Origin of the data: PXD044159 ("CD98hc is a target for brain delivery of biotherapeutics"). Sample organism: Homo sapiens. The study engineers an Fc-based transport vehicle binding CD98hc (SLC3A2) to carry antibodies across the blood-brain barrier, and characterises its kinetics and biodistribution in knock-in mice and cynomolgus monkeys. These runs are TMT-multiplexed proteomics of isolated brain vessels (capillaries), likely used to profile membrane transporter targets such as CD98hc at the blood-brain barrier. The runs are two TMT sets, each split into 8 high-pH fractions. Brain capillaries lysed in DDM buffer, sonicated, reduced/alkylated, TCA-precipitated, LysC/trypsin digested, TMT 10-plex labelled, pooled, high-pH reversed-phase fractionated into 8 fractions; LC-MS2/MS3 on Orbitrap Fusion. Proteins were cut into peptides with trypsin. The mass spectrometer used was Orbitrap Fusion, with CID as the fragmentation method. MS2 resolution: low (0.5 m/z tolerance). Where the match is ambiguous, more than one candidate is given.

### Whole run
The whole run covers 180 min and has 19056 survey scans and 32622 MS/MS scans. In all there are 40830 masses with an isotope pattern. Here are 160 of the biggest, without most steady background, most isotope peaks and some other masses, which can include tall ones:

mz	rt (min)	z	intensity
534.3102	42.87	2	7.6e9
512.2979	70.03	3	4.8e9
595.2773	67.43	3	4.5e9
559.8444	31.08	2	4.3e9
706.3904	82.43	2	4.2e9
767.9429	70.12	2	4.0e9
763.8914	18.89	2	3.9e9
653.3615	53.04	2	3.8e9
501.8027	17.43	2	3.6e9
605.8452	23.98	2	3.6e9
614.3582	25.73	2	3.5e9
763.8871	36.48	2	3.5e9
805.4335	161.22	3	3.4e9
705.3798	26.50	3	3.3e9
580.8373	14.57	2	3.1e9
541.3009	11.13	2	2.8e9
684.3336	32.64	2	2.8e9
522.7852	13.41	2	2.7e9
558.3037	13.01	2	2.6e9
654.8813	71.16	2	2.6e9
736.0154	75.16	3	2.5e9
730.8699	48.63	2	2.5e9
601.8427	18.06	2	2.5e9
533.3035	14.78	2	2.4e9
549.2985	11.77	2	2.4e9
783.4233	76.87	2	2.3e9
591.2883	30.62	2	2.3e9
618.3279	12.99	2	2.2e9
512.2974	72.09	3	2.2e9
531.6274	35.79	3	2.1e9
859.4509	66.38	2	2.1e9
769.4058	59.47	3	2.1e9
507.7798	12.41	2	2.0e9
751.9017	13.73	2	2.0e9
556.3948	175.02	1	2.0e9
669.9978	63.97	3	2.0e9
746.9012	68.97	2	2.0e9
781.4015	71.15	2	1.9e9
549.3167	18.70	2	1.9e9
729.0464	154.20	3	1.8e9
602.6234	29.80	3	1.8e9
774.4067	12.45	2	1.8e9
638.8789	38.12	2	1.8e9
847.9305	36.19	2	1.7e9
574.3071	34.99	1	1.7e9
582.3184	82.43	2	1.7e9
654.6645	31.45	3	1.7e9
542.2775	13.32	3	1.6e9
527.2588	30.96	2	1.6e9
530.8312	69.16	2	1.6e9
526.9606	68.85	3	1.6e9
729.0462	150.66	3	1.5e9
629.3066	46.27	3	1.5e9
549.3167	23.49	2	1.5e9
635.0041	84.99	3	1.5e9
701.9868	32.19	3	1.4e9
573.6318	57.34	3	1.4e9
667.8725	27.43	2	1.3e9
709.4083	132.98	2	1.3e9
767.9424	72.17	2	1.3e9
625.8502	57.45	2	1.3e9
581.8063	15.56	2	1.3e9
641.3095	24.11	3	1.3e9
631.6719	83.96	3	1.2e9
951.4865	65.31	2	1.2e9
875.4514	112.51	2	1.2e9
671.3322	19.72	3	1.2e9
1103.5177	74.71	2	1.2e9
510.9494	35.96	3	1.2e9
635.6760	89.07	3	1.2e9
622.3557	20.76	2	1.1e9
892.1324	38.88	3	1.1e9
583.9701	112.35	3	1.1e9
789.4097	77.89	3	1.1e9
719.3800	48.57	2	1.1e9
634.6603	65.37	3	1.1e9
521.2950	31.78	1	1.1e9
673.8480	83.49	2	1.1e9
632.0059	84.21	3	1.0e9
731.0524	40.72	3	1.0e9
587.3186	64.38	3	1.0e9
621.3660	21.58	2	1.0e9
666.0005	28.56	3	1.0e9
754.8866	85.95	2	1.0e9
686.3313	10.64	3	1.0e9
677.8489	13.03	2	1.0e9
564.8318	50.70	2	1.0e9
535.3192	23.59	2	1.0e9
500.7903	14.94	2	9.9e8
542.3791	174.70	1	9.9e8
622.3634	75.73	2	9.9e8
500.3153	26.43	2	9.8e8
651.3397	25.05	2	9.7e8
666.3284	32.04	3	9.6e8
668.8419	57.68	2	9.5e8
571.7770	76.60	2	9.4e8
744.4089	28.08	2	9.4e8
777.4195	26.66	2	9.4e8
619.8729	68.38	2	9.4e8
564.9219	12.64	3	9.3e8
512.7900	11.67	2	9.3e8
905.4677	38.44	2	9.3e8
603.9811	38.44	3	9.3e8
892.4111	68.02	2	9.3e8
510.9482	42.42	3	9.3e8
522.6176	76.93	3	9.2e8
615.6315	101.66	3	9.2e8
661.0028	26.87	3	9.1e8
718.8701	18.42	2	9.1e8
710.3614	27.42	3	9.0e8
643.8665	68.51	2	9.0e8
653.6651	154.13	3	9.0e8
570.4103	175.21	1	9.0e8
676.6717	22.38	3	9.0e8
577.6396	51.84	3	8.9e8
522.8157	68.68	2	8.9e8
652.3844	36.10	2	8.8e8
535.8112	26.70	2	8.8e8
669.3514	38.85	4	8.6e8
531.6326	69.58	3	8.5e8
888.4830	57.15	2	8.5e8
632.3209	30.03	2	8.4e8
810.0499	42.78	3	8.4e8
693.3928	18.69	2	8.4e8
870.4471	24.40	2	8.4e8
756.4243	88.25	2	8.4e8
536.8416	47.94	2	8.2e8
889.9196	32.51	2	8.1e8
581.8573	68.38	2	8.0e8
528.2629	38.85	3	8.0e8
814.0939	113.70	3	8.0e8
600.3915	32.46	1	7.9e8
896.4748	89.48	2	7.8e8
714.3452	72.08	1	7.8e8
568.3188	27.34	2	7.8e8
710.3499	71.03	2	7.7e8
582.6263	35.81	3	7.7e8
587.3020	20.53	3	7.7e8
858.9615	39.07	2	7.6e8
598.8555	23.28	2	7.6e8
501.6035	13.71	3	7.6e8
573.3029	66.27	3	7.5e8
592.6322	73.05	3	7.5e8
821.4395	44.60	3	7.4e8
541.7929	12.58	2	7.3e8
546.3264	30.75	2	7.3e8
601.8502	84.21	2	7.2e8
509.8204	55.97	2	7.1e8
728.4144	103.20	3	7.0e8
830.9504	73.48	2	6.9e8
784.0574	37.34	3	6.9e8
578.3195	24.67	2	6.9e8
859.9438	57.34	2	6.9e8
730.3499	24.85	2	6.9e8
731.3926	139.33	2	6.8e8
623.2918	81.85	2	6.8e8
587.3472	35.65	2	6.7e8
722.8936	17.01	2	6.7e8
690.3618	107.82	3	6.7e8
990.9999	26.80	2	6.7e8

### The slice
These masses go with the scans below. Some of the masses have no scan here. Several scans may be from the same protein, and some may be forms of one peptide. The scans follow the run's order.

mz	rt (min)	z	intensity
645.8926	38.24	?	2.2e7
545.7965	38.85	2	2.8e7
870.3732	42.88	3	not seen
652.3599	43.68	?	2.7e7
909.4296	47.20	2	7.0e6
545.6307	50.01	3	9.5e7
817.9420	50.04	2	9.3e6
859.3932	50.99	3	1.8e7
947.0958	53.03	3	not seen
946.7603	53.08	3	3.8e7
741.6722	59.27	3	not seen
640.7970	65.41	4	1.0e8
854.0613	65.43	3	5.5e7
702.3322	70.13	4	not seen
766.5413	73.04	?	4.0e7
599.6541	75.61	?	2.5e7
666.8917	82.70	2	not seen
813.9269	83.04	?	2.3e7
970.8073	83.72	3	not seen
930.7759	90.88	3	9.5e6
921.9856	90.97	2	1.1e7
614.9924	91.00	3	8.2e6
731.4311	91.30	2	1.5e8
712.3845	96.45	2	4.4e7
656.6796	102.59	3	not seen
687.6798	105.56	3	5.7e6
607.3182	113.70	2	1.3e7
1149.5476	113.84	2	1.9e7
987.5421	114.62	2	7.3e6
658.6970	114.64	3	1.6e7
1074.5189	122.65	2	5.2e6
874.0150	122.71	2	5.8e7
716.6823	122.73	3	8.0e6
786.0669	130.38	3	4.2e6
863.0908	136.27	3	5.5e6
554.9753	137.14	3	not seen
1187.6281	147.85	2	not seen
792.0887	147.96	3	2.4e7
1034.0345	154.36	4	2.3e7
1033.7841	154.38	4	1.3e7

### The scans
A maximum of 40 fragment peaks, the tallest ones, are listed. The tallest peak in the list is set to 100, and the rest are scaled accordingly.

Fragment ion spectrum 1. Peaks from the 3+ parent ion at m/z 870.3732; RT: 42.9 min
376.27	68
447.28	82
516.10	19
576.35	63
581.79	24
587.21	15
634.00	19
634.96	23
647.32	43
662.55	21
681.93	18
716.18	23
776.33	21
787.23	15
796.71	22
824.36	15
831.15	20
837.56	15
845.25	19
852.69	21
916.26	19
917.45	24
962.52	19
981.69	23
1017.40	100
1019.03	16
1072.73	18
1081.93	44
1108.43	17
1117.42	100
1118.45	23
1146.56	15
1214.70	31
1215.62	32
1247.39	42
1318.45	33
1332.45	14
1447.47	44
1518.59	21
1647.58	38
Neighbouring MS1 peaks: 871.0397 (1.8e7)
Ranked matches:
1. EEGEQEEGETEAEAEGEEAEAK[+229.1629]	firm
Peak annotations:
y1	376.27
y2	447.28
y3	576.35
y9++	581.79
y4	647.32
y11++	681.93
y5	776.33
y13++	796.71
b15++	824.36
b7	831.15
b16++ or y14-H2O++	852.69
b17++	917.45
y7	962.52
b18++	981.69
b19++ or b9	1017.40
y17++	1019.03
b20++	1081.93
b21-H2O++	1108.43
b21++	1117.42
b11	1247.39
b12	1318.45
b13	1447.47
b14	1518.59
b15	1647.58

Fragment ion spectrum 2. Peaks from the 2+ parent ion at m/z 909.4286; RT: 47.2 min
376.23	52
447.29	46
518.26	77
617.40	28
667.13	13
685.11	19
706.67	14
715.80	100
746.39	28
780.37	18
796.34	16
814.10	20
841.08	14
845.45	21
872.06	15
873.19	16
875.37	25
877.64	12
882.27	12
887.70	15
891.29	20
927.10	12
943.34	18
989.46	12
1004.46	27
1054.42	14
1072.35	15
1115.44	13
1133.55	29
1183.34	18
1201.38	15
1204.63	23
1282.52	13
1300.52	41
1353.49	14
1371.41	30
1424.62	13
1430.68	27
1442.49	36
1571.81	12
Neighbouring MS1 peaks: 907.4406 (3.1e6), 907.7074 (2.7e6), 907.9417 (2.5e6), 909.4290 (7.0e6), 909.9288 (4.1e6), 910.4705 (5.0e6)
Ranked matches:
1. EEEPEAEEEEVAAK[+229.1629]	firm
Peak annotations:
y1	376.23
y2	447.29
y3	518.26
y4	617.40
b6-H2O	667.13
b6	685.11
y11++	715.80
y5	746.39
y12++	780.37
b7-H2O	796.34
y6	875.37
b8	943.34
y7	1004.46
b9-H2O	1054.42
b9	1072.35
y8-H2O	1115.44
y8	1133.55
b10-H2O	1183.34
b10	1201.38
y9	1204.63
b11-H2O	1282.52
b11	1300.52
b12-H2O	1353.49
b12	1371.41
y11	1430.68
b13	1442.49

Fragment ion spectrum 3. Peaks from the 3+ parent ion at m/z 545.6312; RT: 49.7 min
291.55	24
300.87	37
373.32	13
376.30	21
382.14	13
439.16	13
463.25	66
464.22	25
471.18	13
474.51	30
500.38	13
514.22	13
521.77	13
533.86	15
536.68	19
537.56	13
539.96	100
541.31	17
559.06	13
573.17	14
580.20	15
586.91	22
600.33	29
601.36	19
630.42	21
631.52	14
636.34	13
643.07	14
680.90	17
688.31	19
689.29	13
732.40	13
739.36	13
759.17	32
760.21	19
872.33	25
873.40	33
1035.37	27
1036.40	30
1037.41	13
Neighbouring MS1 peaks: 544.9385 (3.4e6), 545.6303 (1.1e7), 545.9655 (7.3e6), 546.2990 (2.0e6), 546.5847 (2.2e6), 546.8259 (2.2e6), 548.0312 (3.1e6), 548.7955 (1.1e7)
Ranked matches:
1. [+229.1629]-EEAEALYHSK[+229.1629]	firm
Peak annotations:
y3++	300.87
y1	376.30
y4++	382.14
y5++	439.16
y2	463.25
y2 isotope	464.22
y6++	474.51
parent-H2O+++	539.96
b3-H2O	541.31
b3	559.06
b8++	586.91
y3	600.33
b9++	630.42
b4	688.31
b5	759.17
b5 isotope	760.21
b6	872.33
b7	1035.37

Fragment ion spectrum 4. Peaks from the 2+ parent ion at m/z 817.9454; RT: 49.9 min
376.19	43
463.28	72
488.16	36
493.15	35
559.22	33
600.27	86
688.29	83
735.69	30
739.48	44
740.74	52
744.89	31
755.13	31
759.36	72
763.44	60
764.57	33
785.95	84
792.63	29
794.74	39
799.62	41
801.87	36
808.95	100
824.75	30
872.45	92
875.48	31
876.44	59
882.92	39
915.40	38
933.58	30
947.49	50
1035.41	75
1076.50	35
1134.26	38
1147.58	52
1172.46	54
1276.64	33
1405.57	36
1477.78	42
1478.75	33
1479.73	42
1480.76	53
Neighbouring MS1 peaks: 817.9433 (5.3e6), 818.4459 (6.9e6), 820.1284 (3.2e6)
Same neutral mass as scan 3, at another charge and at about the same time. The peaks in common include scan 3's b3, b4, b5, b6, b7, y1, y2 and y3.
Ranked matches:
1. [+229.1629]-EEAEALYHSK[+229.1629]	firm
Peak annotations:
y1	376.19
y2	463.28
b2	488.16
b3	559.22
y3	600.27
b4	688.29
b5	759.36
y4	763.44
y4 isotope	764.57
parent-H2O++	808.95
b6	872.45
y5	876.44
y6	947.49
b7	1035.41
y7	1076.50
y8	1147.58
b8	1172.46
y9	1276.64

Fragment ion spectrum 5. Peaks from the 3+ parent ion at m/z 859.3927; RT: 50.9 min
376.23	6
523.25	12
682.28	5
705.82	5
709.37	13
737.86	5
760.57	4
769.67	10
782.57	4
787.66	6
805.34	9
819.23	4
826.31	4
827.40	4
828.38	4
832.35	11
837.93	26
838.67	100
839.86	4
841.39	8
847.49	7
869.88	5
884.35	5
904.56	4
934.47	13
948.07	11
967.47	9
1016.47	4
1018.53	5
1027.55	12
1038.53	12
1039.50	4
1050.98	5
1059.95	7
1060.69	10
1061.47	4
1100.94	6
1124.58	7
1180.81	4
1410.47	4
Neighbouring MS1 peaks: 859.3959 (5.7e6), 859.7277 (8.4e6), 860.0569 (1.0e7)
Ranked matches:
1. SQLESHSDQNM[+15.9949]HQAEEWFK[+229.1629]	firm
Peak annotations:
y1	376.23
y2	523.25
b6	682.28
b12++	705.82
y3	709.37
b13++	769.67
b14++	805.34
y11-H2O++	837.93
y4 or y11-NH3++	838.67
b15++	869.88
b8	884.35
y12++	904.56
b16++	934.47
y13++	948.07
y5	967.47
y14++	1016.47
b17-H2O++	1018.53
b17++	1027.55
y6	1038.53
y6 isotope	1039.50
y15-H2O++	1050.98
y15++	1059.95
b18++	1100.94
y16++	1124.58
b12	1410.47

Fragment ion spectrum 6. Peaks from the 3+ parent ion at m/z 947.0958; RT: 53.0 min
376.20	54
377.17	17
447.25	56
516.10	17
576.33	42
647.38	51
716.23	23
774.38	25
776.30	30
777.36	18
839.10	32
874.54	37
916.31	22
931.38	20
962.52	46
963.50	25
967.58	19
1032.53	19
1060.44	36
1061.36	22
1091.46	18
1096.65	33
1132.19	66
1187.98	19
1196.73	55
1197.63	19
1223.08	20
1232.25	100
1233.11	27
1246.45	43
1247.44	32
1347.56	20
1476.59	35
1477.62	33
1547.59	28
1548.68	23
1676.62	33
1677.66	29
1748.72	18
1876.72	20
Ranked matches:
1. [+229.1629]-EEGEQEEGETEAEAEGEEAEAK[+229.1629] at M+1	firm
Peak annotations:
y1	376.20
y1 isotope	377.17
y2	447.25
y3	576.33
y4	647.38
b12++ or a5	774.38
y5	776.30
y5 isotope	777.36
b13++	839.10
b14++	874.54
b6	931.38
y7	962.52
y7 isotope	963.50
b16++	967.58
b7	1060.44
b7 isotope	1061.36
y8	1091.46
b18++	1096.65
b19++	1132.19
b20++	1196.73
b21-H2O++	1223.08
b21++	1232.25
b9	1246.45
b9 isotope	1247.44
b10	1347.56
b11	1476.59
b11 isotope	1477.62
b12	1547.59
b12 isotope	1548.68
b13	1676.62
b13 isotope	1677.66
b15	1876.72

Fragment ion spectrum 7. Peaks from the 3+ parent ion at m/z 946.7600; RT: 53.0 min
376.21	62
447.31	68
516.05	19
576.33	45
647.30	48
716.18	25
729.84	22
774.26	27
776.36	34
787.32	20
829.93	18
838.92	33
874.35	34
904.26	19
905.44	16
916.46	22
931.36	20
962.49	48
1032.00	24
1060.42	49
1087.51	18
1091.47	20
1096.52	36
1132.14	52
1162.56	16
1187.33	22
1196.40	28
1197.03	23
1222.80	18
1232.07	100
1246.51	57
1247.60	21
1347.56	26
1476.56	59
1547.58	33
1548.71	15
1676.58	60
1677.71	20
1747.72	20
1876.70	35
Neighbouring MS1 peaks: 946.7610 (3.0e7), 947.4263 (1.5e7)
Relative to scan 1, the neutral mass is about 229.16 Da heavier. The peaks in common include that scan's y1, y2, y3, y4, y5 and y7. Moved by the same mass: that scan's b7 to 1060.42, b11 to 1476.56, b12 to 1547.58, b13 to 1676.58, b14 to 1747.72.
Ranked matches:
1. [+229.1629]-EEGEQEEGETEAEAEGEEAEAK[+229.1629]	firm
Peak annotations:
y1	376.21
y2	447.31
y3	576.33
y4	647.30
b11-H2O++	729.84
b12++	774.26
y5	776.36
b13-H2O++	829.93
b13++	838.92
b14++	874.35
y6	905.44
b6	931.36
y7	962.49
b17++	1032.00
b7	1060.42
b18-H2O++	1087.51
y8	1091.47
b18++	1096.52
b19++	1132.14
y9	1162.56
b20-H2O++	1187.33
b20++	1196.40
b21-H2O++	1222.80
b21++	1232.07
b9	1246.51
b9 isotope	1247.60
b10	1347.56
b11	1476.56
b12	1547.58
b12 isotope	1548.71
b13	1676.58
b13 isotope	1677.71
b14	1747.72
b15	1876.70

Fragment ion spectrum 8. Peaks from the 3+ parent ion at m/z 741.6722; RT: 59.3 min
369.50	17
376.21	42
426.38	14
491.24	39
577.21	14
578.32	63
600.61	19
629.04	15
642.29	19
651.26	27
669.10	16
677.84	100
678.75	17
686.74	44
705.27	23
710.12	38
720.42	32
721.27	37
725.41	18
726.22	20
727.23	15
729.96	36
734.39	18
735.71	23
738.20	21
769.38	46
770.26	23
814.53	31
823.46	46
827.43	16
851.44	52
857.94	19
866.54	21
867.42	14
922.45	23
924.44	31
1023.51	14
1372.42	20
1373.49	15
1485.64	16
Ranked matches:
1. HLDAC[+57.0215]ETMGNATAIC[+57.0215]SDK[+229.1629]	firm
Peak annotations:
y1	376.21
y5++	426.38
y2	491.24
y3	578.32
b11++	600.61
b12-H2O++	642.29
b12++	651.26
b13-H2O++	677.84
b13++	686.74
y4-NH3	721.27
b6	726.22
b14-H2O++	734.39
parent-H2O+++	735.71
y4	738.20
b15++	823.46
b7	827.43
y5	851.44
b16-H2O++	857.94
y6	922.45
b17++	924.44
y7	1023.51
b13	1372.42
b13 isotope	1373.49
b14	1485.64

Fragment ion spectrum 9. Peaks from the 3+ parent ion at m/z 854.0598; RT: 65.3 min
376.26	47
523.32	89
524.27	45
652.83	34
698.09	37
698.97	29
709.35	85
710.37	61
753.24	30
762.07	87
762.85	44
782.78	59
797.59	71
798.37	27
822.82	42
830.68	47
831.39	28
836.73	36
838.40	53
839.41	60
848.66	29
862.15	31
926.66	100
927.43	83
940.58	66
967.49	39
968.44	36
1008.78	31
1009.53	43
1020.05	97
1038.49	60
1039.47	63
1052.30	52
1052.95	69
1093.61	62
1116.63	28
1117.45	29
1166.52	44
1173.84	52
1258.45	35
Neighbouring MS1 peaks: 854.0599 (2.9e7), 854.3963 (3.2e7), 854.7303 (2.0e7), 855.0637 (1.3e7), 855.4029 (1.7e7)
Compared with scan 5, the neutral mass is about 16.00 Da lighter. The peaks in common include that scan's y1, y2, y3, y5 and y6. Shifted by that mass, divided by the ion's charge: that scan's b12++ to 698.09, b13++ to 762.07, b14++ to 797.59, b15++ to 862.15, b16++ to 926.66.
Ranked matches:
1. SQLESHSDQNMHQAEEWFK[+229.1629]	firm
Peak annotations:
y1	376.26
y2	523.32
b12++	698.09
y3	709.35
b13-NH3++ or b13-H2O++	753.24
b13++	762.07
b14++	797.59
y4	838.40
b15++	862.15
b16++	926.66
y5	967.49
y14++	1008.78
y6	1038.49
y15++	1052.30
y16++	1116.63
y7	1166.52

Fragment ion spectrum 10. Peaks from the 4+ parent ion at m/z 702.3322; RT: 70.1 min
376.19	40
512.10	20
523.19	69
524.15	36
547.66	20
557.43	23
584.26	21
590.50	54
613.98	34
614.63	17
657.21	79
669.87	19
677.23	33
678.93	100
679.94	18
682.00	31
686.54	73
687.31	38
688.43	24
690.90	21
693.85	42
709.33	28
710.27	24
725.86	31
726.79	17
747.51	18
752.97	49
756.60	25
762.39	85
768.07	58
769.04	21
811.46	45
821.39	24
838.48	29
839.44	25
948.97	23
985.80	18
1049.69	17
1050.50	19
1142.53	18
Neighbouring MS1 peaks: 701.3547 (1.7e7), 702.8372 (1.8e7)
Against scan 5, this peptide measures about 230.14 Da heavier. Shared peaks include scan 5's y1, y2 and y3. Shifted by that mass, divided by the ion's charge: that scan's b16++ to 1049.69, b17++ to 1142.53.
Ranked matches:
1. [+229.1629]-SQLESHSDQN[+0.9840]M[+15.9949]HQAEEWFK[+229.1629]	fair
2. [+229.1629]-SQLESHSDQ[+0.9840]NM[+15.9949]HQAEEWFK[+229.1629]	speculative
3. [+229.1629]-SQ[+0.9840]LESHSDQNM[+15.9949]HQAEEWFK[+229.1629]	speculative
These differ only in where the modification sits.
Peak annotations under the best match:
y1	376.19
y2	523.19
b12+++	547.66
b8++	557.43
b13+++	590.50
b14+++	613.98
b15+++	657.21
b10-H2O++	669.87
b10++	678.93
y3	709.33
y9++	725.86
y4	838.48
b16++	1049.69
b17++	1142.53

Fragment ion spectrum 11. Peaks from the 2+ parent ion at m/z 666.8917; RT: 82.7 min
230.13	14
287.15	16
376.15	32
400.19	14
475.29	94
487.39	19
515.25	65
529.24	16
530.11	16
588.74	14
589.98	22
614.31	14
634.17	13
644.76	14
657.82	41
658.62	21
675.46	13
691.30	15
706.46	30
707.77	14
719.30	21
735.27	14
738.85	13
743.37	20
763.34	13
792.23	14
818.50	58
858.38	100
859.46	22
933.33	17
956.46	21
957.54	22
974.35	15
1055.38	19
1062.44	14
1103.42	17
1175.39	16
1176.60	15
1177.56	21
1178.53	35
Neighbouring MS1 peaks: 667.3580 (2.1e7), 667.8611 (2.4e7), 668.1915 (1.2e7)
Ranked matches:
1. [+229.1629]-GLDVEDVK[+229.1629]	firm
Peak annotations:
b1	287.15
y1	376.15
b2	400.19
y2	475.29
a3	487.39
b3	515.25
b4	614.31
parent-H2O++	657.82
y4	719.30
b5	743.37
y5	818.50
b6	858.38
b6 isotope	859.46
y6	933.33
b7	957.54

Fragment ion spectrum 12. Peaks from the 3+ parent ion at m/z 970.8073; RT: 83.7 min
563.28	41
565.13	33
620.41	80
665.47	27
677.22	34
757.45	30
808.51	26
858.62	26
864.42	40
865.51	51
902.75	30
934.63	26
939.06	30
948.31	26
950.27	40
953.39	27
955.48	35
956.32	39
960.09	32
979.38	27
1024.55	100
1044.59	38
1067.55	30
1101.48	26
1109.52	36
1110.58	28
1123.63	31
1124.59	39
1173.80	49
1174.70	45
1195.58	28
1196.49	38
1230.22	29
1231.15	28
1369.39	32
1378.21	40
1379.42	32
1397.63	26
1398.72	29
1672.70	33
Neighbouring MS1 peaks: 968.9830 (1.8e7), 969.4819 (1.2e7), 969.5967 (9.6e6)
Ranked matches:
1. [+229.1629]-ERPTPSLN[+0.9840]NNC[+57.0215]TTSEDSLVLYNR	tentative
2. [+229.1629]-ERPTPSLNN[+0.9840]NC[+57.0215]TTSEDSLVLYNR	speculative
These differ only in where the modification sits.
Peak annotations under the best match:
b8++	563.28
y4	565.13
b9++	620.41
b10++	677.22
b11++	757.45
b13++	858.62
y7	864.42
y8	979.38
b17++	1067.55
b19++	1173.80
y10	1195.58
b20++	1230.22
y12	1397.63

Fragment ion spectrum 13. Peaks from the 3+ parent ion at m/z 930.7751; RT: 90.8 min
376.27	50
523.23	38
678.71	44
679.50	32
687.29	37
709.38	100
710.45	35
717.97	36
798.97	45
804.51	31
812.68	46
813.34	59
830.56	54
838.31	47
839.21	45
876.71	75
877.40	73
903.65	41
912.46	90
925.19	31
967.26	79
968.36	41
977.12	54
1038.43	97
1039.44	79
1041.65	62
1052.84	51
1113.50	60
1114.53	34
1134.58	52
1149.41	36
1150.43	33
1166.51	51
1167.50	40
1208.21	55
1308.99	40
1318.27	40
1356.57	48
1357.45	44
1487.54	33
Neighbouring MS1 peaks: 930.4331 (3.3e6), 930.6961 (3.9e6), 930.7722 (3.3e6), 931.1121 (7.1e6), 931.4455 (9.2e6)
Compared with scan 9, the neutral mass is about 230.15 Da heavier. The peaks in common include that scan's y1, y2, y3, y4, y6 and y7. Shifted by that mass, divided by the ion's charge: that scan's b12++ to 813.34, b13++ to 876.71, b14++ to 912.46, b15++ to 977.12, b16++ to 1041.65.
Ranked matches:
1. [+229.1629]-SQLESHSDQN[+0.9840]MHQAEEWFK[+229.1629]	fair
2. [+229.1629]-SQLESHSDQ[+0.9840]NMHQAEEWFK[+229.1629]	speculative
These differ only in where the modification sits.
Peak annotations under the best match:
y1	376.27
y2	523.23
b10++	678.71
b4	687.29
y3	709.38
y3 isotope	710.45
y9++	717.97
b12++	813.34
y4	838.31
b13++	876.71
b14++	912.46
b15++	977.12
y6	1038.43
y6 isotope	1039.44
b16++	1041.65
y15++	1052.84
b8	1113.50
b8 isotope	1114.53
b17++	1134.58
y7	1166.51
y7 isotope	1167.50
b18++	1208.21
b10	1356.57
b10 isotope	1357.45
b11	1487.54

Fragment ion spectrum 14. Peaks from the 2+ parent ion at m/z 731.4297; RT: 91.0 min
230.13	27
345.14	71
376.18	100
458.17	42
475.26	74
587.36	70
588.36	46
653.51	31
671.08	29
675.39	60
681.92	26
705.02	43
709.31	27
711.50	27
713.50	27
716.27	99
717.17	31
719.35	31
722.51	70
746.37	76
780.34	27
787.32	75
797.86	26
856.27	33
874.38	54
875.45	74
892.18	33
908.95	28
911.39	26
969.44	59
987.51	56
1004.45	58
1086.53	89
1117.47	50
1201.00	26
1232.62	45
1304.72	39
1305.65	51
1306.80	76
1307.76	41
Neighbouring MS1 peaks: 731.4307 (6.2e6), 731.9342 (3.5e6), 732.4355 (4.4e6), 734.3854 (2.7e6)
Ranked matches:
1. [+229.1629]-DIEEASLVK[+229.1629]	firm
Peak annotations:
b1	345.14
y1	376.18
b2	458.17
y2	475.26
b3	587.36
y3	588.36
y4	675.39
b4	716.27
b4 isotope	717.17
parent-H2O++	722.51
y5	746.37
b5	787.32
b6	874.38
y6	875.45
b7-H2O	969.44
b7	987.51
y7	1004.45
b8	1086.53
y8	1117.47

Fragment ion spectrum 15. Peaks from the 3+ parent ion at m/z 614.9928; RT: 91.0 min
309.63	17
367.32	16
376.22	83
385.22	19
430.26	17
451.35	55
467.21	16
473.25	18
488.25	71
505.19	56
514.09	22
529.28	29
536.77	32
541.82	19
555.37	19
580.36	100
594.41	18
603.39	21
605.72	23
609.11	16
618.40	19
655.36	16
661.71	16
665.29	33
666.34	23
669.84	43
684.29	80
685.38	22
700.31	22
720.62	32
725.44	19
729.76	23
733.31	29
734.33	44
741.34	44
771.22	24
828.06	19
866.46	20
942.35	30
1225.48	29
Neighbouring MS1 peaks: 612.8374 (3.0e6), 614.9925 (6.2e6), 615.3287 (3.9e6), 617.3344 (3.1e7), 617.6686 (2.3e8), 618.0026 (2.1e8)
Ranked matches:
1. TSPVEGLSGNPADLEK[+229.1629]	firm
Peak annotations:
y3++	309.63
y4++	367.32
y1	376.22
b4	385.22
y6++	451.35
y2	505.19
b5	514.09
y8++	536.77
y9++	580.36
parent-H2O+++	609.11
y3	618.40
y11++	665.29
b14++	669.84
b7	684.29
b7 isotope	685.38
b15-H2O++	725.44
y12++	729.76
y4	733.31
b15++	734.33
b8	771.22
y14++	828.06
b10	942.35
b13	1225.48

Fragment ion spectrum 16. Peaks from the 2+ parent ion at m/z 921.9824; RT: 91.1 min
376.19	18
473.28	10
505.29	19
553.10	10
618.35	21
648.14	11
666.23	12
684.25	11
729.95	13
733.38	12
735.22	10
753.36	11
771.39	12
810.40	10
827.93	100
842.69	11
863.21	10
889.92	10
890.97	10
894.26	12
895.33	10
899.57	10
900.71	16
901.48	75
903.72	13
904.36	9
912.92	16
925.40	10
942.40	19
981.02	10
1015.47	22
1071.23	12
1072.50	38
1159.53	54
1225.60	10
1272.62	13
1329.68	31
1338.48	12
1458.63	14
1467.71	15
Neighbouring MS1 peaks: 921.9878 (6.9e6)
The same neutral mass as scan 15, in a different charge state and at about the same time. Recurring here: scan 15's b10, b13, y1, y2, y3, y4, y12++ and y14++.
Ranked matches:
1. TSPVEGLSGNPADLEK[+229.1629]	firm
Peak annotations:
y1	376.19
y2	505.29
b6-H2O	553.10
y3	618.35
b7-H2O	666.23
b7	684.25
y12++	729.95
y4	733.38
b8-H2O	753.36
b8	771.39
b9-H2O	810.40
y14++	827.93
y6	901.48
parent-H2O++	912.92
b10-NH3	925.40
b10	942.40
y7	1015.47
y8	1072.50
y9	1159.53
b13	1225.60
y10	1272.62
y11	1329.68
b14	1338.48
y12	1458.63
b15	1467.71

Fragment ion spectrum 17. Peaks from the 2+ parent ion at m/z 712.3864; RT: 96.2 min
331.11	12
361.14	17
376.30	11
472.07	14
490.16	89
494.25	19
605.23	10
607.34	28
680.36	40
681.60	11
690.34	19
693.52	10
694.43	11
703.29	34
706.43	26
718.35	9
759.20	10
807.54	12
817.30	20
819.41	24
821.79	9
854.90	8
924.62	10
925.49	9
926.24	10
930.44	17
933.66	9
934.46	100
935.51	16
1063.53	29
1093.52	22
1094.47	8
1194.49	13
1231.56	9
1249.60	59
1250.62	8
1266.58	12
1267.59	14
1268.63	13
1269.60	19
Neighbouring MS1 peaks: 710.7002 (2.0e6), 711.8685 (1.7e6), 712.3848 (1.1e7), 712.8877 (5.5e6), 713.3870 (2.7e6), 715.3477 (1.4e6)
Ranked matches:
1. [+229.1629]-TYLVLDEADR	firm
Peak annotations:
b1	331.11
y3	361.14
y4-H2O	472.07
y4	490.16
b2	494.25
y5	605.23
b3	607.34
parent-H2O++	703.29
b4	706.43
y6	718.35
y7	817.30
b5	819.41
y8	930.44
b6	934.46
b6 isotope	935.51
b7	1063.53
y9	1093.52
y9 isotope	1094.47
b9-H2O	1231.56
b9	1249.60
b9 isotope	1250.62

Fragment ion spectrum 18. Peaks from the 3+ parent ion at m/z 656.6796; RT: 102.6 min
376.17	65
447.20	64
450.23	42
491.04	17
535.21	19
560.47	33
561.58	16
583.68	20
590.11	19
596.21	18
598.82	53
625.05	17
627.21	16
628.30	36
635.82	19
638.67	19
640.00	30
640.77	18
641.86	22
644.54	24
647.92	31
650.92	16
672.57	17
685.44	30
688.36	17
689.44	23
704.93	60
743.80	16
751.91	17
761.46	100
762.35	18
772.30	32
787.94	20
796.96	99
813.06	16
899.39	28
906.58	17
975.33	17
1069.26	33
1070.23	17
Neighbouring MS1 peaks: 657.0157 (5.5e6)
Ranked matches:
1. HETEQFPAEPLELAK[+229.1629]	firm
Peak annotations:
y1	376.17
y2	447.20
y6++	450.23
b9++	535.21
y3	560.47
y3 isotope	561.58
b10++	583.68
y9++	598.82
b5	625.05
b11++	640.00
parent-H2O+++	650.92
y10++	672.57
y4	689.44
b12++	704.93
b13++	761.46
b6	772.30
b14-H2O++	787.94
b14++	796.96
y6	899.39
b9	1069.26
b9 isotope	1070.23

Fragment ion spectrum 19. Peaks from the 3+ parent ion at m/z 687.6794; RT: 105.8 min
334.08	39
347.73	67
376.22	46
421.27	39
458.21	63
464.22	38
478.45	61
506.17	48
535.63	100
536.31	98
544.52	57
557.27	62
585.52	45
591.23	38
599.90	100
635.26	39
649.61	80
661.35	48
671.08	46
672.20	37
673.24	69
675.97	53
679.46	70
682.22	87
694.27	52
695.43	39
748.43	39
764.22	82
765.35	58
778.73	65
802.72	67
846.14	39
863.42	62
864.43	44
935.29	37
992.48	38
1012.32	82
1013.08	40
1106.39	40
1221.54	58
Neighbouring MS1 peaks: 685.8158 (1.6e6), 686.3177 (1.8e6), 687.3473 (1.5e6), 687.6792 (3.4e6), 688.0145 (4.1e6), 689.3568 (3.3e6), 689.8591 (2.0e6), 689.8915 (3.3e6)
Ranked matches:
1. [+229.1629]-VEVHFNDQVEEMSIR	firm
Peak annotations:
b4++	347.73
b5++	421.27
b2	458.21
y4	506.17
b7++	535.63
b3	557.27
b8++	599.90
y5	635.26
b9++	649.61
b4	694.27
y6	764.22
b11++	778.73
y13++	802.72
y7	863.42
y7 isotope	864.43
y9	1106.39

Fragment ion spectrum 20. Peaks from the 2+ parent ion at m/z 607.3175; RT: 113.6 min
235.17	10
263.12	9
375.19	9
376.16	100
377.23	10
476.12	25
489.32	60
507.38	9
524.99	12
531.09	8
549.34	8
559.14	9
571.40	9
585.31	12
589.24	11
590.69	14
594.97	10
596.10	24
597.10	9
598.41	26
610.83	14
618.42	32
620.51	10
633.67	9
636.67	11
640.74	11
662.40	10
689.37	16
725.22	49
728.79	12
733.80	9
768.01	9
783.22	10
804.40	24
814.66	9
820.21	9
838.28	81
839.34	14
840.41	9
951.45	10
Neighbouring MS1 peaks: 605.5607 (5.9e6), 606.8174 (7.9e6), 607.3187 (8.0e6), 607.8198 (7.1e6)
Ranked matches:
1. DFFDAEIK[+229.1629]	firm
Peak annotations:
b2	263.12
y1	376.16
y1 isotope	377.23
y2	489.32
b4	524.99
b5	596.10
b5 isotope	597.10
parent-H2O++	598.41
y3	618.42
y4	689.37
b6	725.22
y5	804.40
b7-H2O	820.21
b7	838.28
b7 isotope	839.34
y6	951.45

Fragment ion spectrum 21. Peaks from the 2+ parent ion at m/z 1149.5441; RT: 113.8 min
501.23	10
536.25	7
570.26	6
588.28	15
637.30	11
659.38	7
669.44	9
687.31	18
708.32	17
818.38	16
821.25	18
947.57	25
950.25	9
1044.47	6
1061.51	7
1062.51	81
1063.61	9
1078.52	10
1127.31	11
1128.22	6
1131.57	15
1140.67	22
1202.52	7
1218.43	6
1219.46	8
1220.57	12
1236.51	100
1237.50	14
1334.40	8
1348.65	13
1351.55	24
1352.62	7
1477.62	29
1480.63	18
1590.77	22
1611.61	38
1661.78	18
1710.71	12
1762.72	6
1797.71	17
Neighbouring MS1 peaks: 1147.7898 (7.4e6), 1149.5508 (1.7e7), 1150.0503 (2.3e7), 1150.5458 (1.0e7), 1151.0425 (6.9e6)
Ranked matches:
1. [+229.1629]-GTLSVMEDSAQEIATC[+57.0215]NSR	firm
Peak annotations:
b3	501.23
y4	536.25
b4-H2O	570.26
b4	588.28
y5	637.30
a5	659.38
b5-H2O	669.44
b5	687.31
y6	708.32
b6	818.38
y7	821.25
b7	947.57
y8	950.25
b8-H2O	1044.47
y9-NH3	1061.51
b8	1062.51
b8 isotope	1063.61
y9	1078.52
b9-H2O or y10-H2O	1131.57
parent-H2O++	1140.67
b10-H2O	1202.52
y11-H2O	1218.43
y11-NH3	1219.46
b10	1220.57
y11	1236.51
y11 isotope	1237.50
y12-NH3	1334.40
b11	1348.65
y12	1351.55
y12 isotope	1352.62
b12	1477.62
y13	1480.63
b13	1590.77
y14	1611.61
b14	1661.78
y15	1710.71
b15	1762.72
y16	1797.71

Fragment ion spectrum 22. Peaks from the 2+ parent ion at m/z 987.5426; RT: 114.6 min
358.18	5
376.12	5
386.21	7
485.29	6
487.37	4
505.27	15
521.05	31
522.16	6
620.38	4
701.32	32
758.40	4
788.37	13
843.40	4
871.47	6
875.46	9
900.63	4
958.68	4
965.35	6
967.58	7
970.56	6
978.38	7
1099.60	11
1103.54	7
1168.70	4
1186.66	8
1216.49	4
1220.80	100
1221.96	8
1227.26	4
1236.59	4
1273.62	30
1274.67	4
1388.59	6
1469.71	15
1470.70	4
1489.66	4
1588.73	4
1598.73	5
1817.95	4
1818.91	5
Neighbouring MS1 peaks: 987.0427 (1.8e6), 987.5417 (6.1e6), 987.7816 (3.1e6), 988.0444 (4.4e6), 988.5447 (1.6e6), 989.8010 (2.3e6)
Ranked matches:
1. [+229.1629]-GVVTN[+0.9840]GLDLSPADEK[+229.1629]	firm
Peak annotations:
y1	376.12
b2	386.21
b3	485.29
y2-H2O	487.37
y2	505.27
y3	620.38
b5	701.32
b6	758.40
y5	788.37
a7	843.40
b7	871.47
y6	875.46
y7-H2O	970.56
b9	1099.60
y8	1103.54
b10-H2O	1168.70
b10	1186.66
y9	1216.49
y10	1273.62
y10 isotope	1274.67
y11	1388.59
b13	1469.71
b13 isotope	1470.70
y12	1489.66
y13	1588.73
b14	1598.73

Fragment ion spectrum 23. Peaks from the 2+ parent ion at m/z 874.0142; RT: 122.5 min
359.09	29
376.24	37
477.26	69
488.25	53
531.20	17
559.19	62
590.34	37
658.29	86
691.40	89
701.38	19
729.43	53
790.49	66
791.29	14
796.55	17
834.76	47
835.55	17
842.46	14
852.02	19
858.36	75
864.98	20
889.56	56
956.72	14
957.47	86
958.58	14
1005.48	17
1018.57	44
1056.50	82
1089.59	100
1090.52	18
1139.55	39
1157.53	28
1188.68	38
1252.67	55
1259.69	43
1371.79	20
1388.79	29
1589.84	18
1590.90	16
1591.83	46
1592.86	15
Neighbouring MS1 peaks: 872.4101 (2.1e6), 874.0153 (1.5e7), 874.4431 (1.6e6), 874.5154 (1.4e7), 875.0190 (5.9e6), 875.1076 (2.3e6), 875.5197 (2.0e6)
Ranked matches:
1. [+229.1629]-EEAVAEVVTITK[+229.1629]	firm
Peak annotations:
b1	359.09
y1	376.24
y2	477.26
b2	488.25
a3	531.20
b3	559.19
y3	590.34
b4	658.29
y4	691.40
a5	701.38
b5	729.43
y5	790.49
y5 isotope	791.29
b6	858.36
parent-H2O++	864.98
y6	889.56
b7	957.47
b7 isotope	958.58
y7	1018.57
b8	1056.50
y8	1089.59
y8 isotope	1090.52
b9-H2O	1139.55
b9	1157.53
y9	1188.68
b10-H2O	1252.67
y10	1259.69
b11	1371.79
y11	1388.79

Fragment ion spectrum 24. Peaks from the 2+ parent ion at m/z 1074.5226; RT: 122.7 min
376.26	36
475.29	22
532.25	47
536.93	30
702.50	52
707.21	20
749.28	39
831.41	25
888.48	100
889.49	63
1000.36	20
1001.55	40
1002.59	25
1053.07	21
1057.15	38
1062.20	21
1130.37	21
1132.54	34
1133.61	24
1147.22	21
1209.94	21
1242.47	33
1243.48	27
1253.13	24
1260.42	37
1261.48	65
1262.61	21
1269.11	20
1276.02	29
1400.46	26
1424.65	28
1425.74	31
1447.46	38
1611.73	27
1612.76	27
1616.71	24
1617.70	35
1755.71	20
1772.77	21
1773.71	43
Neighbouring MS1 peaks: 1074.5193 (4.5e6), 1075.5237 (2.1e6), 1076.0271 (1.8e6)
Ranked matches:
1. TGYESGEYEMLGEGLGVK[+229.1629]	firm
Peak annotations:
y1	376.26
y2	475.29
y3	532.25
y5	702.50
b7-NH3	707.21
y6	831.41
y7	888.48
y7 isotope	889.49
y8	1001.55
y8 isotope	1002.59
y9	1132.54
y9 isotope	1133.61
b10	1147.22
b11-H2O	1242.47
b11-H2O isotope	1243.48
b11	1260.42
y10	1261.48
y10 isotope	1262.61
y11	1424.65
y11 isotope	1425.74
b15	1616.71
b17	1772.77

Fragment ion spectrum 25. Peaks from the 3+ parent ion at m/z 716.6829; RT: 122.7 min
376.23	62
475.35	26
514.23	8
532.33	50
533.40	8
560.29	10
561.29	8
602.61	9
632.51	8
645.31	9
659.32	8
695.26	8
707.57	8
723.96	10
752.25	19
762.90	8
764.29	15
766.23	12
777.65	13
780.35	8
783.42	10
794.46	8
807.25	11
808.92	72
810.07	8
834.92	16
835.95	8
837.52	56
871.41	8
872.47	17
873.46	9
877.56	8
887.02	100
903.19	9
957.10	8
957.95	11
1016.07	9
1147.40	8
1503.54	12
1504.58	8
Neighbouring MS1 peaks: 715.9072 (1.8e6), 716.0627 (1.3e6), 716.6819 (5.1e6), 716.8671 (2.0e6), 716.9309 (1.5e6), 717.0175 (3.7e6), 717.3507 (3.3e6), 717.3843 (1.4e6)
The same neutral mass as scan 24, at another charge and at about the same time. Recurring here: scan 24's b10, y1, y2 and y3.
Ranked matches:
1. TGYESGEYEMLGEGLGVK[+229.1629]	firm
Peak annotations:
y1	376.23
y2	475.35
y3-H2O	514.23
y3	532.33
y3 isotope	533.40
y4	645.31
b12++	659.32
b13++ or b7	723.96
b14++	752.25
y12++	777.65
b15++	808.92
b16++	837.52
y7-NH3	871.41
b17++	887.02
b10	1147.40
b14	1503.54
b14 isotope	1504.58

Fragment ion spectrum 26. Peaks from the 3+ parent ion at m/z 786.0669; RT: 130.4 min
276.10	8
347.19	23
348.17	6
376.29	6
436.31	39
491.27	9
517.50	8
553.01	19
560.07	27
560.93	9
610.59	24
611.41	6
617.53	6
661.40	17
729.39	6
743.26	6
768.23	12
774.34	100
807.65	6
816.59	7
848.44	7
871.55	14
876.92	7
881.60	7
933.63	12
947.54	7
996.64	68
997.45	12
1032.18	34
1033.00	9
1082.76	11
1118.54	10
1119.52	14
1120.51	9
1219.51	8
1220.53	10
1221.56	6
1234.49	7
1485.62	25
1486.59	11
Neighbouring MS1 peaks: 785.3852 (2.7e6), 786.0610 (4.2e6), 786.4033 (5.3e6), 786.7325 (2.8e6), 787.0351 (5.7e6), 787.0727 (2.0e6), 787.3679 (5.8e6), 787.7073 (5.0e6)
Ranked matches:
1. DVAFTVGEGEDHDIPIGIDK[+229.1629]	good
Peak annotations:
y1	376.29
y6++	436.31
y2	491.27
y4	661.40
b14++	743.26
y5	774.34
y6	871.55
b17++	876.92
b18++	933.63
b14	1485.62
b14 isotope	1486.59

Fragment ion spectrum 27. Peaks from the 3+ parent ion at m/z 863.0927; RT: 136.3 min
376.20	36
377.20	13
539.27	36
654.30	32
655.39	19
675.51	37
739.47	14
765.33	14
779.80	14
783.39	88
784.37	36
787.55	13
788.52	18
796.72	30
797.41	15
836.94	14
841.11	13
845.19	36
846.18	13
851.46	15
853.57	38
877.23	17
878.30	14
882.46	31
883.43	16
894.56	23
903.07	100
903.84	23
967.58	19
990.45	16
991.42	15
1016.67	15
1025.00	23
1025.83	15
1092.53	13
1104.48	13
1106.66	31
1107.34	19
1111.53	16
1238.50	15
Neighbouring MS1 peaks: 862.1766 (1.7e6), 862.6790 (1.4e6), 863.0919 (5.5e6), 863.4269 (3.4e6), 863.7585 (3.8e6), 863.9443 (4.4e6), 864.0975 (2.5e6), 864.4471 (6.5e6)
Ranked matches:
1. [+229.1629]-TSQN[+0.9840]SELNNMQDLVEDYK[+229.1629]	tentative
2. [+229.1629]-TSQ[+0.9840]NSELNNMQDLVEDYK[+229.1629]	speculative
These differ only in where the modification sits.
Peak annotations under the best match:
y1	376.20
y1 isotope	377.20
y2	539.27
y3	654.30
b10++	675.51
b11++	739.47
y4-H2O	765.33
y4	783.39
y4 isotope	784.37
b12++	796.72
b13++	853.57
b6	877.23
y5	882.46
y5 isotope	883.43
b14++	903.07
b15++	967.58
b7	990.45
b16++	1025.00
y7-H2O	1092.53
b8	1104.48
b17++	1106.66
y8	1238.50

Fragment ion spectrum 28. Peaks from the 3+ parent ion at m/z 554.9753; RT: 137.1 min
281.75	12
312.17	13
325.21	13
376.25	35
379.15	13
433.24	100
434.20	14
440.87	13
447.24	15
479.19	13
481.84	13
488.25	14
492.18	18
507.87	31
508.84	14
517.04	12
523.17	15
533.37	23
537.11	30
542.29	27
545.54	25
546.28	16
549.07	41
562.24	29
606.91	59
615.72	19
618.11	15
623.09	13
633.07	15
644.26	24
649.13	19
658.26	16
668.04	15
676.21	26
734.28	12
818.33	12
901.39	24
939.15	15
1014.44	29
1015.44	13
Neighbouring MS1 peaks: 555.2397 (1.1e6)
Ranked matches:
1. VAYLDPLELSEGK[+229.1629]	firm
Peak annotations:
y3++ or b5++	281.75
y4++	325.21
y1	376.25
y2	433.24
y2 isotope	434.20
b4	447.24
b9++	507.87
b10-H2O++ or y8-H2O++	542.29
parent-H2O+++	549.07
y3 or b5	562.24
b11-H2O++	606.91
b11++	615.72
b12++	644.26
b8	901.39
b9	1014.44
b9 isotope	1015.44

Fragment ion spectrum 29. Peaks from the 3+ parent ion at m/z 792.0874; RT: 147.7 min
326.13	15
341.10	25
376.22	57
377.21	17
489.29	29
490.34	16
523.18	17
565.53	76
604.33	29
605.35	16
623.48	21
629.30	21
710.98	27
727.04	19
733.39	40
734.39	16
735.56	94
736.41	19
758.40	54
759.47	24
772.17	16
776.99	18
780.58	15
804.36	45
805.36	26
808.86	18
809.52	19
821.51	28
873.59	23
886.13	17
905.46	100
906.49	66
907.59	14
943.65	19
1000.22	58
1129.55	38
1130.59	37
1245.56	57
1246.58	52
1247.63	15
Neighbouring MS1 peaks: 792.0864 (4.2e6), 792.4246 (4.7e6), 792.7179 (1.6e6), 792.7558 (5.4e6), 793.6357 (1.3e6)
Ranked matches:
1. [+229.1629]-SQALEFPDQPDIAEDLK[+229.1629]	firm
Peak annotations:
y1	376.22
y1 isotope	377.21
y2	489.29
y8++	565.53
y3	604.33
b9++	623.48
b4 or y9++	629.30
y4	733.39
y4 isotope	734.39
y11++	735.56
b5	758.40
b5 isotope	759.47
b12-H2O++	776.99
y5	804.36
y5 isotope	805.36
y12++	808.86
b13++	821.51
y13++	873.59
b14++	886.13
b6	905.46
b6 isotope	906.49
b15++	943.65
b16++	1000.22
y8	1129.55
b9	1245.56
b9 isotope	1246.58

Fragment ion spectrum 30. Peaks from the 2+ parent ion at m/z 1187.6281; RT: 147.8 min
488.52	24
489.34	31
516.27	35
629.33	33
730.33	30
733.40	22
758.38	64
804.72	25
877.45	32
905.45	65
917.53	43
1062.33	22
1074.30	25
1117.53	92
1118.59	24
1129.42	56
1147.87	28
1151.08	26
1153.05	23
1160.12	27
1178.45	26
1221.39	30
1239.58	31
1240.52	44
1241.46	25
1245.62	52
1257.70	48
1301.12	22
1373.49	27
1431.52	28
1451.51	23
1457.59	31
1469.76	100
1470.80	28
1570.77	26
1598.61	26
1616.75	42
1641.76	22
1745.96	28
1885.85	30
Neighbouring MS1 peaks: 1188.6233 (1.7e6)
Same neutral mass as scan 29, in a different charge state and at about the same time. Shared peaks include that scan's b5, b6, b9, y2, y4 and y8.
Ranked matches:
1. [+229.1629]-SQALEFPDQPDIAEDLK[+229.1629]	firm
Peak annotations:
y2	489.34
b3	516.27
b4	629.33
a5	730.33
y4	733.40
b5	758.38
a6	877.45
b6	905.45
y6	917.53
b8	1117.53
b8 isotope	1118.59
y8	1129.42
parent-H2O++	1178.45
b9	1245.62
y9	1257.70
b11	1457.59
y11	1469.76
y11 isotope	1470.80
b12	1570.77
y12	1616.75
b13	1641.76
y13	1745.96
b15	1885.85

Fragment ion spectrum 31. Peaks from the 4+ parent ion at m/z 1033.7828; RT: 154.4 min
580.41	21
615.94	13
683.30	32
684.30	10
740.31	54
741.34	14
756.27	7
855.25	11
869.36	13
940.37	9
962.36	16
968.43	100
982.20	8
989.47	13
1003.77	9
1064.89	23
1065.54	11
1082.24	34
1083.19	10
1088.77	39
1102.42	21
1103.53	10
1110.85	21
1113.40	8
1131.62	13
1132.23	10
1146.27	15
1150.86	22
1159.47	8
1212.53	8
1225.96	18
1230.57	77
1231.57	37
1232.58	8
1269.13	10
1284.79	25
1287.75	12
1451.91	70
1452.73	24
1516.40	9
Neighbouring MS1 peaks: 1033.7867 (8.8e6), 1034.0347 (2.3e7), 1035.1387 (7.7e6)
Ranked matches:
1. [+229.1629]-EEETEAAIGAPPTATEGPETK[+229.1629]PVLMALAEGPGAEGPR	good
Peak annotations:
b9++	580.41
b10++	615.94
y7	683.30
y7 isotope	684.30
y8	740.31
y8 isotope	741.34
y9	869.36
y10	940.37
y27+++	968.43
b18-H2O++	982.20
b7	989.47
b8	1102.42
b8 isotope	1103.53
b9	1159.47
b10-H2O	1212.53
b10	1230.57
b10 isotope	1231.57
y23++	1269.13
b21++	1284.79
y27++	1451.91

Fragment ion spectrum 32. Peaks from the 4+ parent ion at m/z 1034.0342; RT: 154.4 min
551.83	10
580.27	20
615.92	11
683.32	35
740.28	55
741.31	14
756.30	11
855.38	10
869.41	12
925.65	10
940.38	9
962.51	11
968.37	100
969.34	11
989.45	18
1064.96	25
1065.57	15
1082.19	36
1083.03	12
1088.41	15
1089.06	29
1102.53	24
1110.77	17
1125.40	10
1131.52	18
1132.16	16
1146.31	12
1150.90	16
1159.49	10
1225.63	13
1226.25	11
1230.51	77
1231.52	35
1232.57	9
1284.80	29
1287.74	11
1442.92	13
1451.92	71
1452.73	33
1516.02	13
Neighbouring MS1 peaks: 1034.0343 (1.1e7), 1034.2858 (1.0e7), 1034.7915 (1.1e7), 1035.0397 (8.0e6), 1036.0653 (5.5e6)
Ranked matches:
1. [+229.1629]-EEETEAAIGAPPTATEGPETK[+229.1629]PVLMALAEGPGAEGPR at M+1	tentative
Peak annotations:
b8++	551.83
b9++	580.27
b10++	615.92
y7	683.32
y8	740.28
y8 isotope	741.31
y9	869.41
y10	940.38
y27+++	968.37
b7	989.45
b8	1102.53
y20++	1125.40
a9	1131.52
b9	1159.49
b10	1230.51
b10 isotope	1231.52
b21++	1284.80
y27-H2O++	1442.92
y27++	1451.92
y29++	1516.02

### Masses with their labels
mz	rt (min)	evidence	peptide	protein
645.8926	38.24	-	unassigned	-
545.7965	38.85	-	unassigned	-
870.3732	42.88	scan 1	EEGEQEEGETEAEAEGEEAEAK[+229.1629]	NEFM
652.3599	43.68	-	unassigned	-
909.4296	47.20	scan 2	EEEPEAEEEEVAAK[+229.1629]	NEFM
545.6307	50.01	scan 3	[+229.1629]-EEAEALYHSK[+229.1629]	KRT2 (or a close relative), a contaminant
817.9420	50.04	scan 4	[+229.1629]-EEAEALYHSK[+229.1629]	KRT2 (or a close relative), a contaminant
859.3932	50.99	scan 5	SQLESHSDQNM[+15.9949]HQAEEWFK[+229.1629]	NEFM
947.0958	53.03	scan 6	[+229.1629]-EEGEQEEGETEAEAEGEEAEAK[+229.1629] at M+1	NEFM
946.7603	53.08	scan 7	[+229.1629]-EEGEQEEGETEAEAEGEEAEAK[+229.1629]	NEFM
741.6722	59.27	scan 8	HLDAC[+57.0215]ETMGNATAIC[+57.0215]SDK[+229.1629]	ATP2B4 (or a close relative)
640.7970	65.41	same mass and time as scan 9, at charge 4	SQLESHSDQNMHQAEEWFK[+229.1629]	NEFM
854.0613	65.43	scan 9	SQLESHSDQNMHQAEEWFK[+229.1629]	NEFM
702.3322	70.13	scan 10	[+229.1629]-SQLESHSDQN[+0.9840]M[+15.9949]HQAEEWFK[+229.1629] (site uncertain)	NEFM
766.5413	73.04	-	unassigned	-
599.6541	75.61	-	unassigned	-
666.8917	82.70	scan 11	[+229.1629]-GLDVEDVK[+229.1629]	DDX17 (or a close relative)
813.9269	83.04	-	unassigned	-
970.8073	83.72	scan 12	[+229.1629]-ERPTPSLN[+0.9840]NNC[+57.0215]TTSEDSLVLYNR (uncertain)	EPRS1, if the peptide is right
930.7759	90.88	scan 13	[+229.1629]-SQLESHSDQN[+0.9840]MHQAEEWFK[+229.1629] (site uncertain)	NEFM
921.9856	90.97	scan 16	TSPVEGLSGNPADLEK[+229.1629]	ATP2B4
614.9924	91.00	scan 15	TSPVEGLSGNPADLEK[+229.1629]	ATP2B4
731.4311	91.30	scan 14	[+229.1629]-DIEEASLVK[+229.1629]	NEFM
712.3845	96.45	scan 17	[+229.1629]-TYLVLDEADR	DDX17 (or a close relative)
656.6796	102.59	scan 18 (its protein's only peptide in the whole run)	HETEQFPAEPLELAK[+229.1629]	SUPT6H (rests on one peptide)
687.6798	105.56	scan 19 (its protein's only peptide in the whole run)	[+229.1629]-VEVHFNDQVEEMSIR	TBCEL (rests on one peptide)
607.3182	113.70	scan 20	DFFDAEIK[+229.1629]	EPRS1
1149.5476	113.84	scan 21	[+229.1629]-GTLSVMEDSAQEIATC[+57.0215]NSR	BCAM
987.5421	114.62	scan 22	[+229.1629]-GVVTN[+0.9840]GLDLSPADEK[+229.1629]	NEFM
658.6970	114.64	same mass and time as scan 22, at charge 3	[+229.1629]-GVVTN[+0.9840]GLDLSPADEK[+229.1629]	NEFM
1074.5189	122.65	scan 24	TGYESGEYEMLGEGLGVK[+229.1629]	DCTN2
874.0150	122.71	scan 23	[+229.1629]-EEAVAEVVTITK[+229.1629]	NEFM
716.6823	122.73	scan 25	TGYESGEYEMLGEGLGVK[+229.1629]	DCTN2
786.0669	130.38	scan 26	DVAFTVGEGEDHDIPIGIDK[+229.1629]	FKBP5
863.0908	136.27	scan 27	[+229.1629]-TSQN[+0.9840]SELNNMQDLVEDYK[+229.1629] (site uncertain)	KRT2 (or a close relative), a contaminant
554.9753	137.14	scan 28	VAYLDPLELSEGK[+229.1629]	BCAM
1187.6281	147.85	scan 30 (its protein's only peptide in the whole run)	[+229.1629]-SQALEFPDQPDIAEDLK[+229.1629]	CAMKK2 (rests on one peptide)
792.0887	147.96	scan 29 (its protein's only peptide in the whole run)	[+229.1629]-SQALEFPDQPDIAEDLK[+229.1629]	CAMKK2 (rests on one peptide)
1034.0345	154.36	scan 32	[+229.1629]-EEETEAAIGAPPTATEGPETK[+229.1629]PVLMALAEGPGAEGPR at M+1 (only a guess)	TRIM28, if the peptide is right
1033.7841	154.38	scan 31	[+229.1629]-EEETEAAIGAPPTATEGPETK[+229.1629]PVLMALAEGPGAEGPR	TRIM28

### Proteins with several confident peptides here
- Scans 1, 2, 5, 6, 7, 9, 10, 13, 14, 22 and 23: 6 peptides of Neurofilament medium polypeptide (NEFM, P07197). These scans cover residues 209-217, 275-293, 496-509, 562-583, 740-751 and 828-842 of its 916 residues.
- Scans 3, 4 and 27: 2 peptides of Keratin, type II cytoskeletal 2 epidermal (KRT2, P35908), a common contaminant. These scans cover residues 248-265 and 365-374 of its 639 residues.
- Scans 8, 15 and 16: 2 peptides of Plasma membrane calcium-transporting ATPase 4 (ATP2B4, P23634). These scans cover residues 60-75 and 449-466 of its 1241 residues. 1 of the peptides could also come from a close relative.
- Scans 11 and 17: 2 peptides of Probable ATP-dependent RNA helicase DDX17 (DDX17, Q92841). These scans cover residues 320-329 and 481-488 of its 729 residues. Each could also come from a close relative.
- Scans 21 and 28: 2 peptides of Basal cell adhesion molecule (BCAM, P50895). These scans cover residues 157-175 and 358-370 of its 628 residues.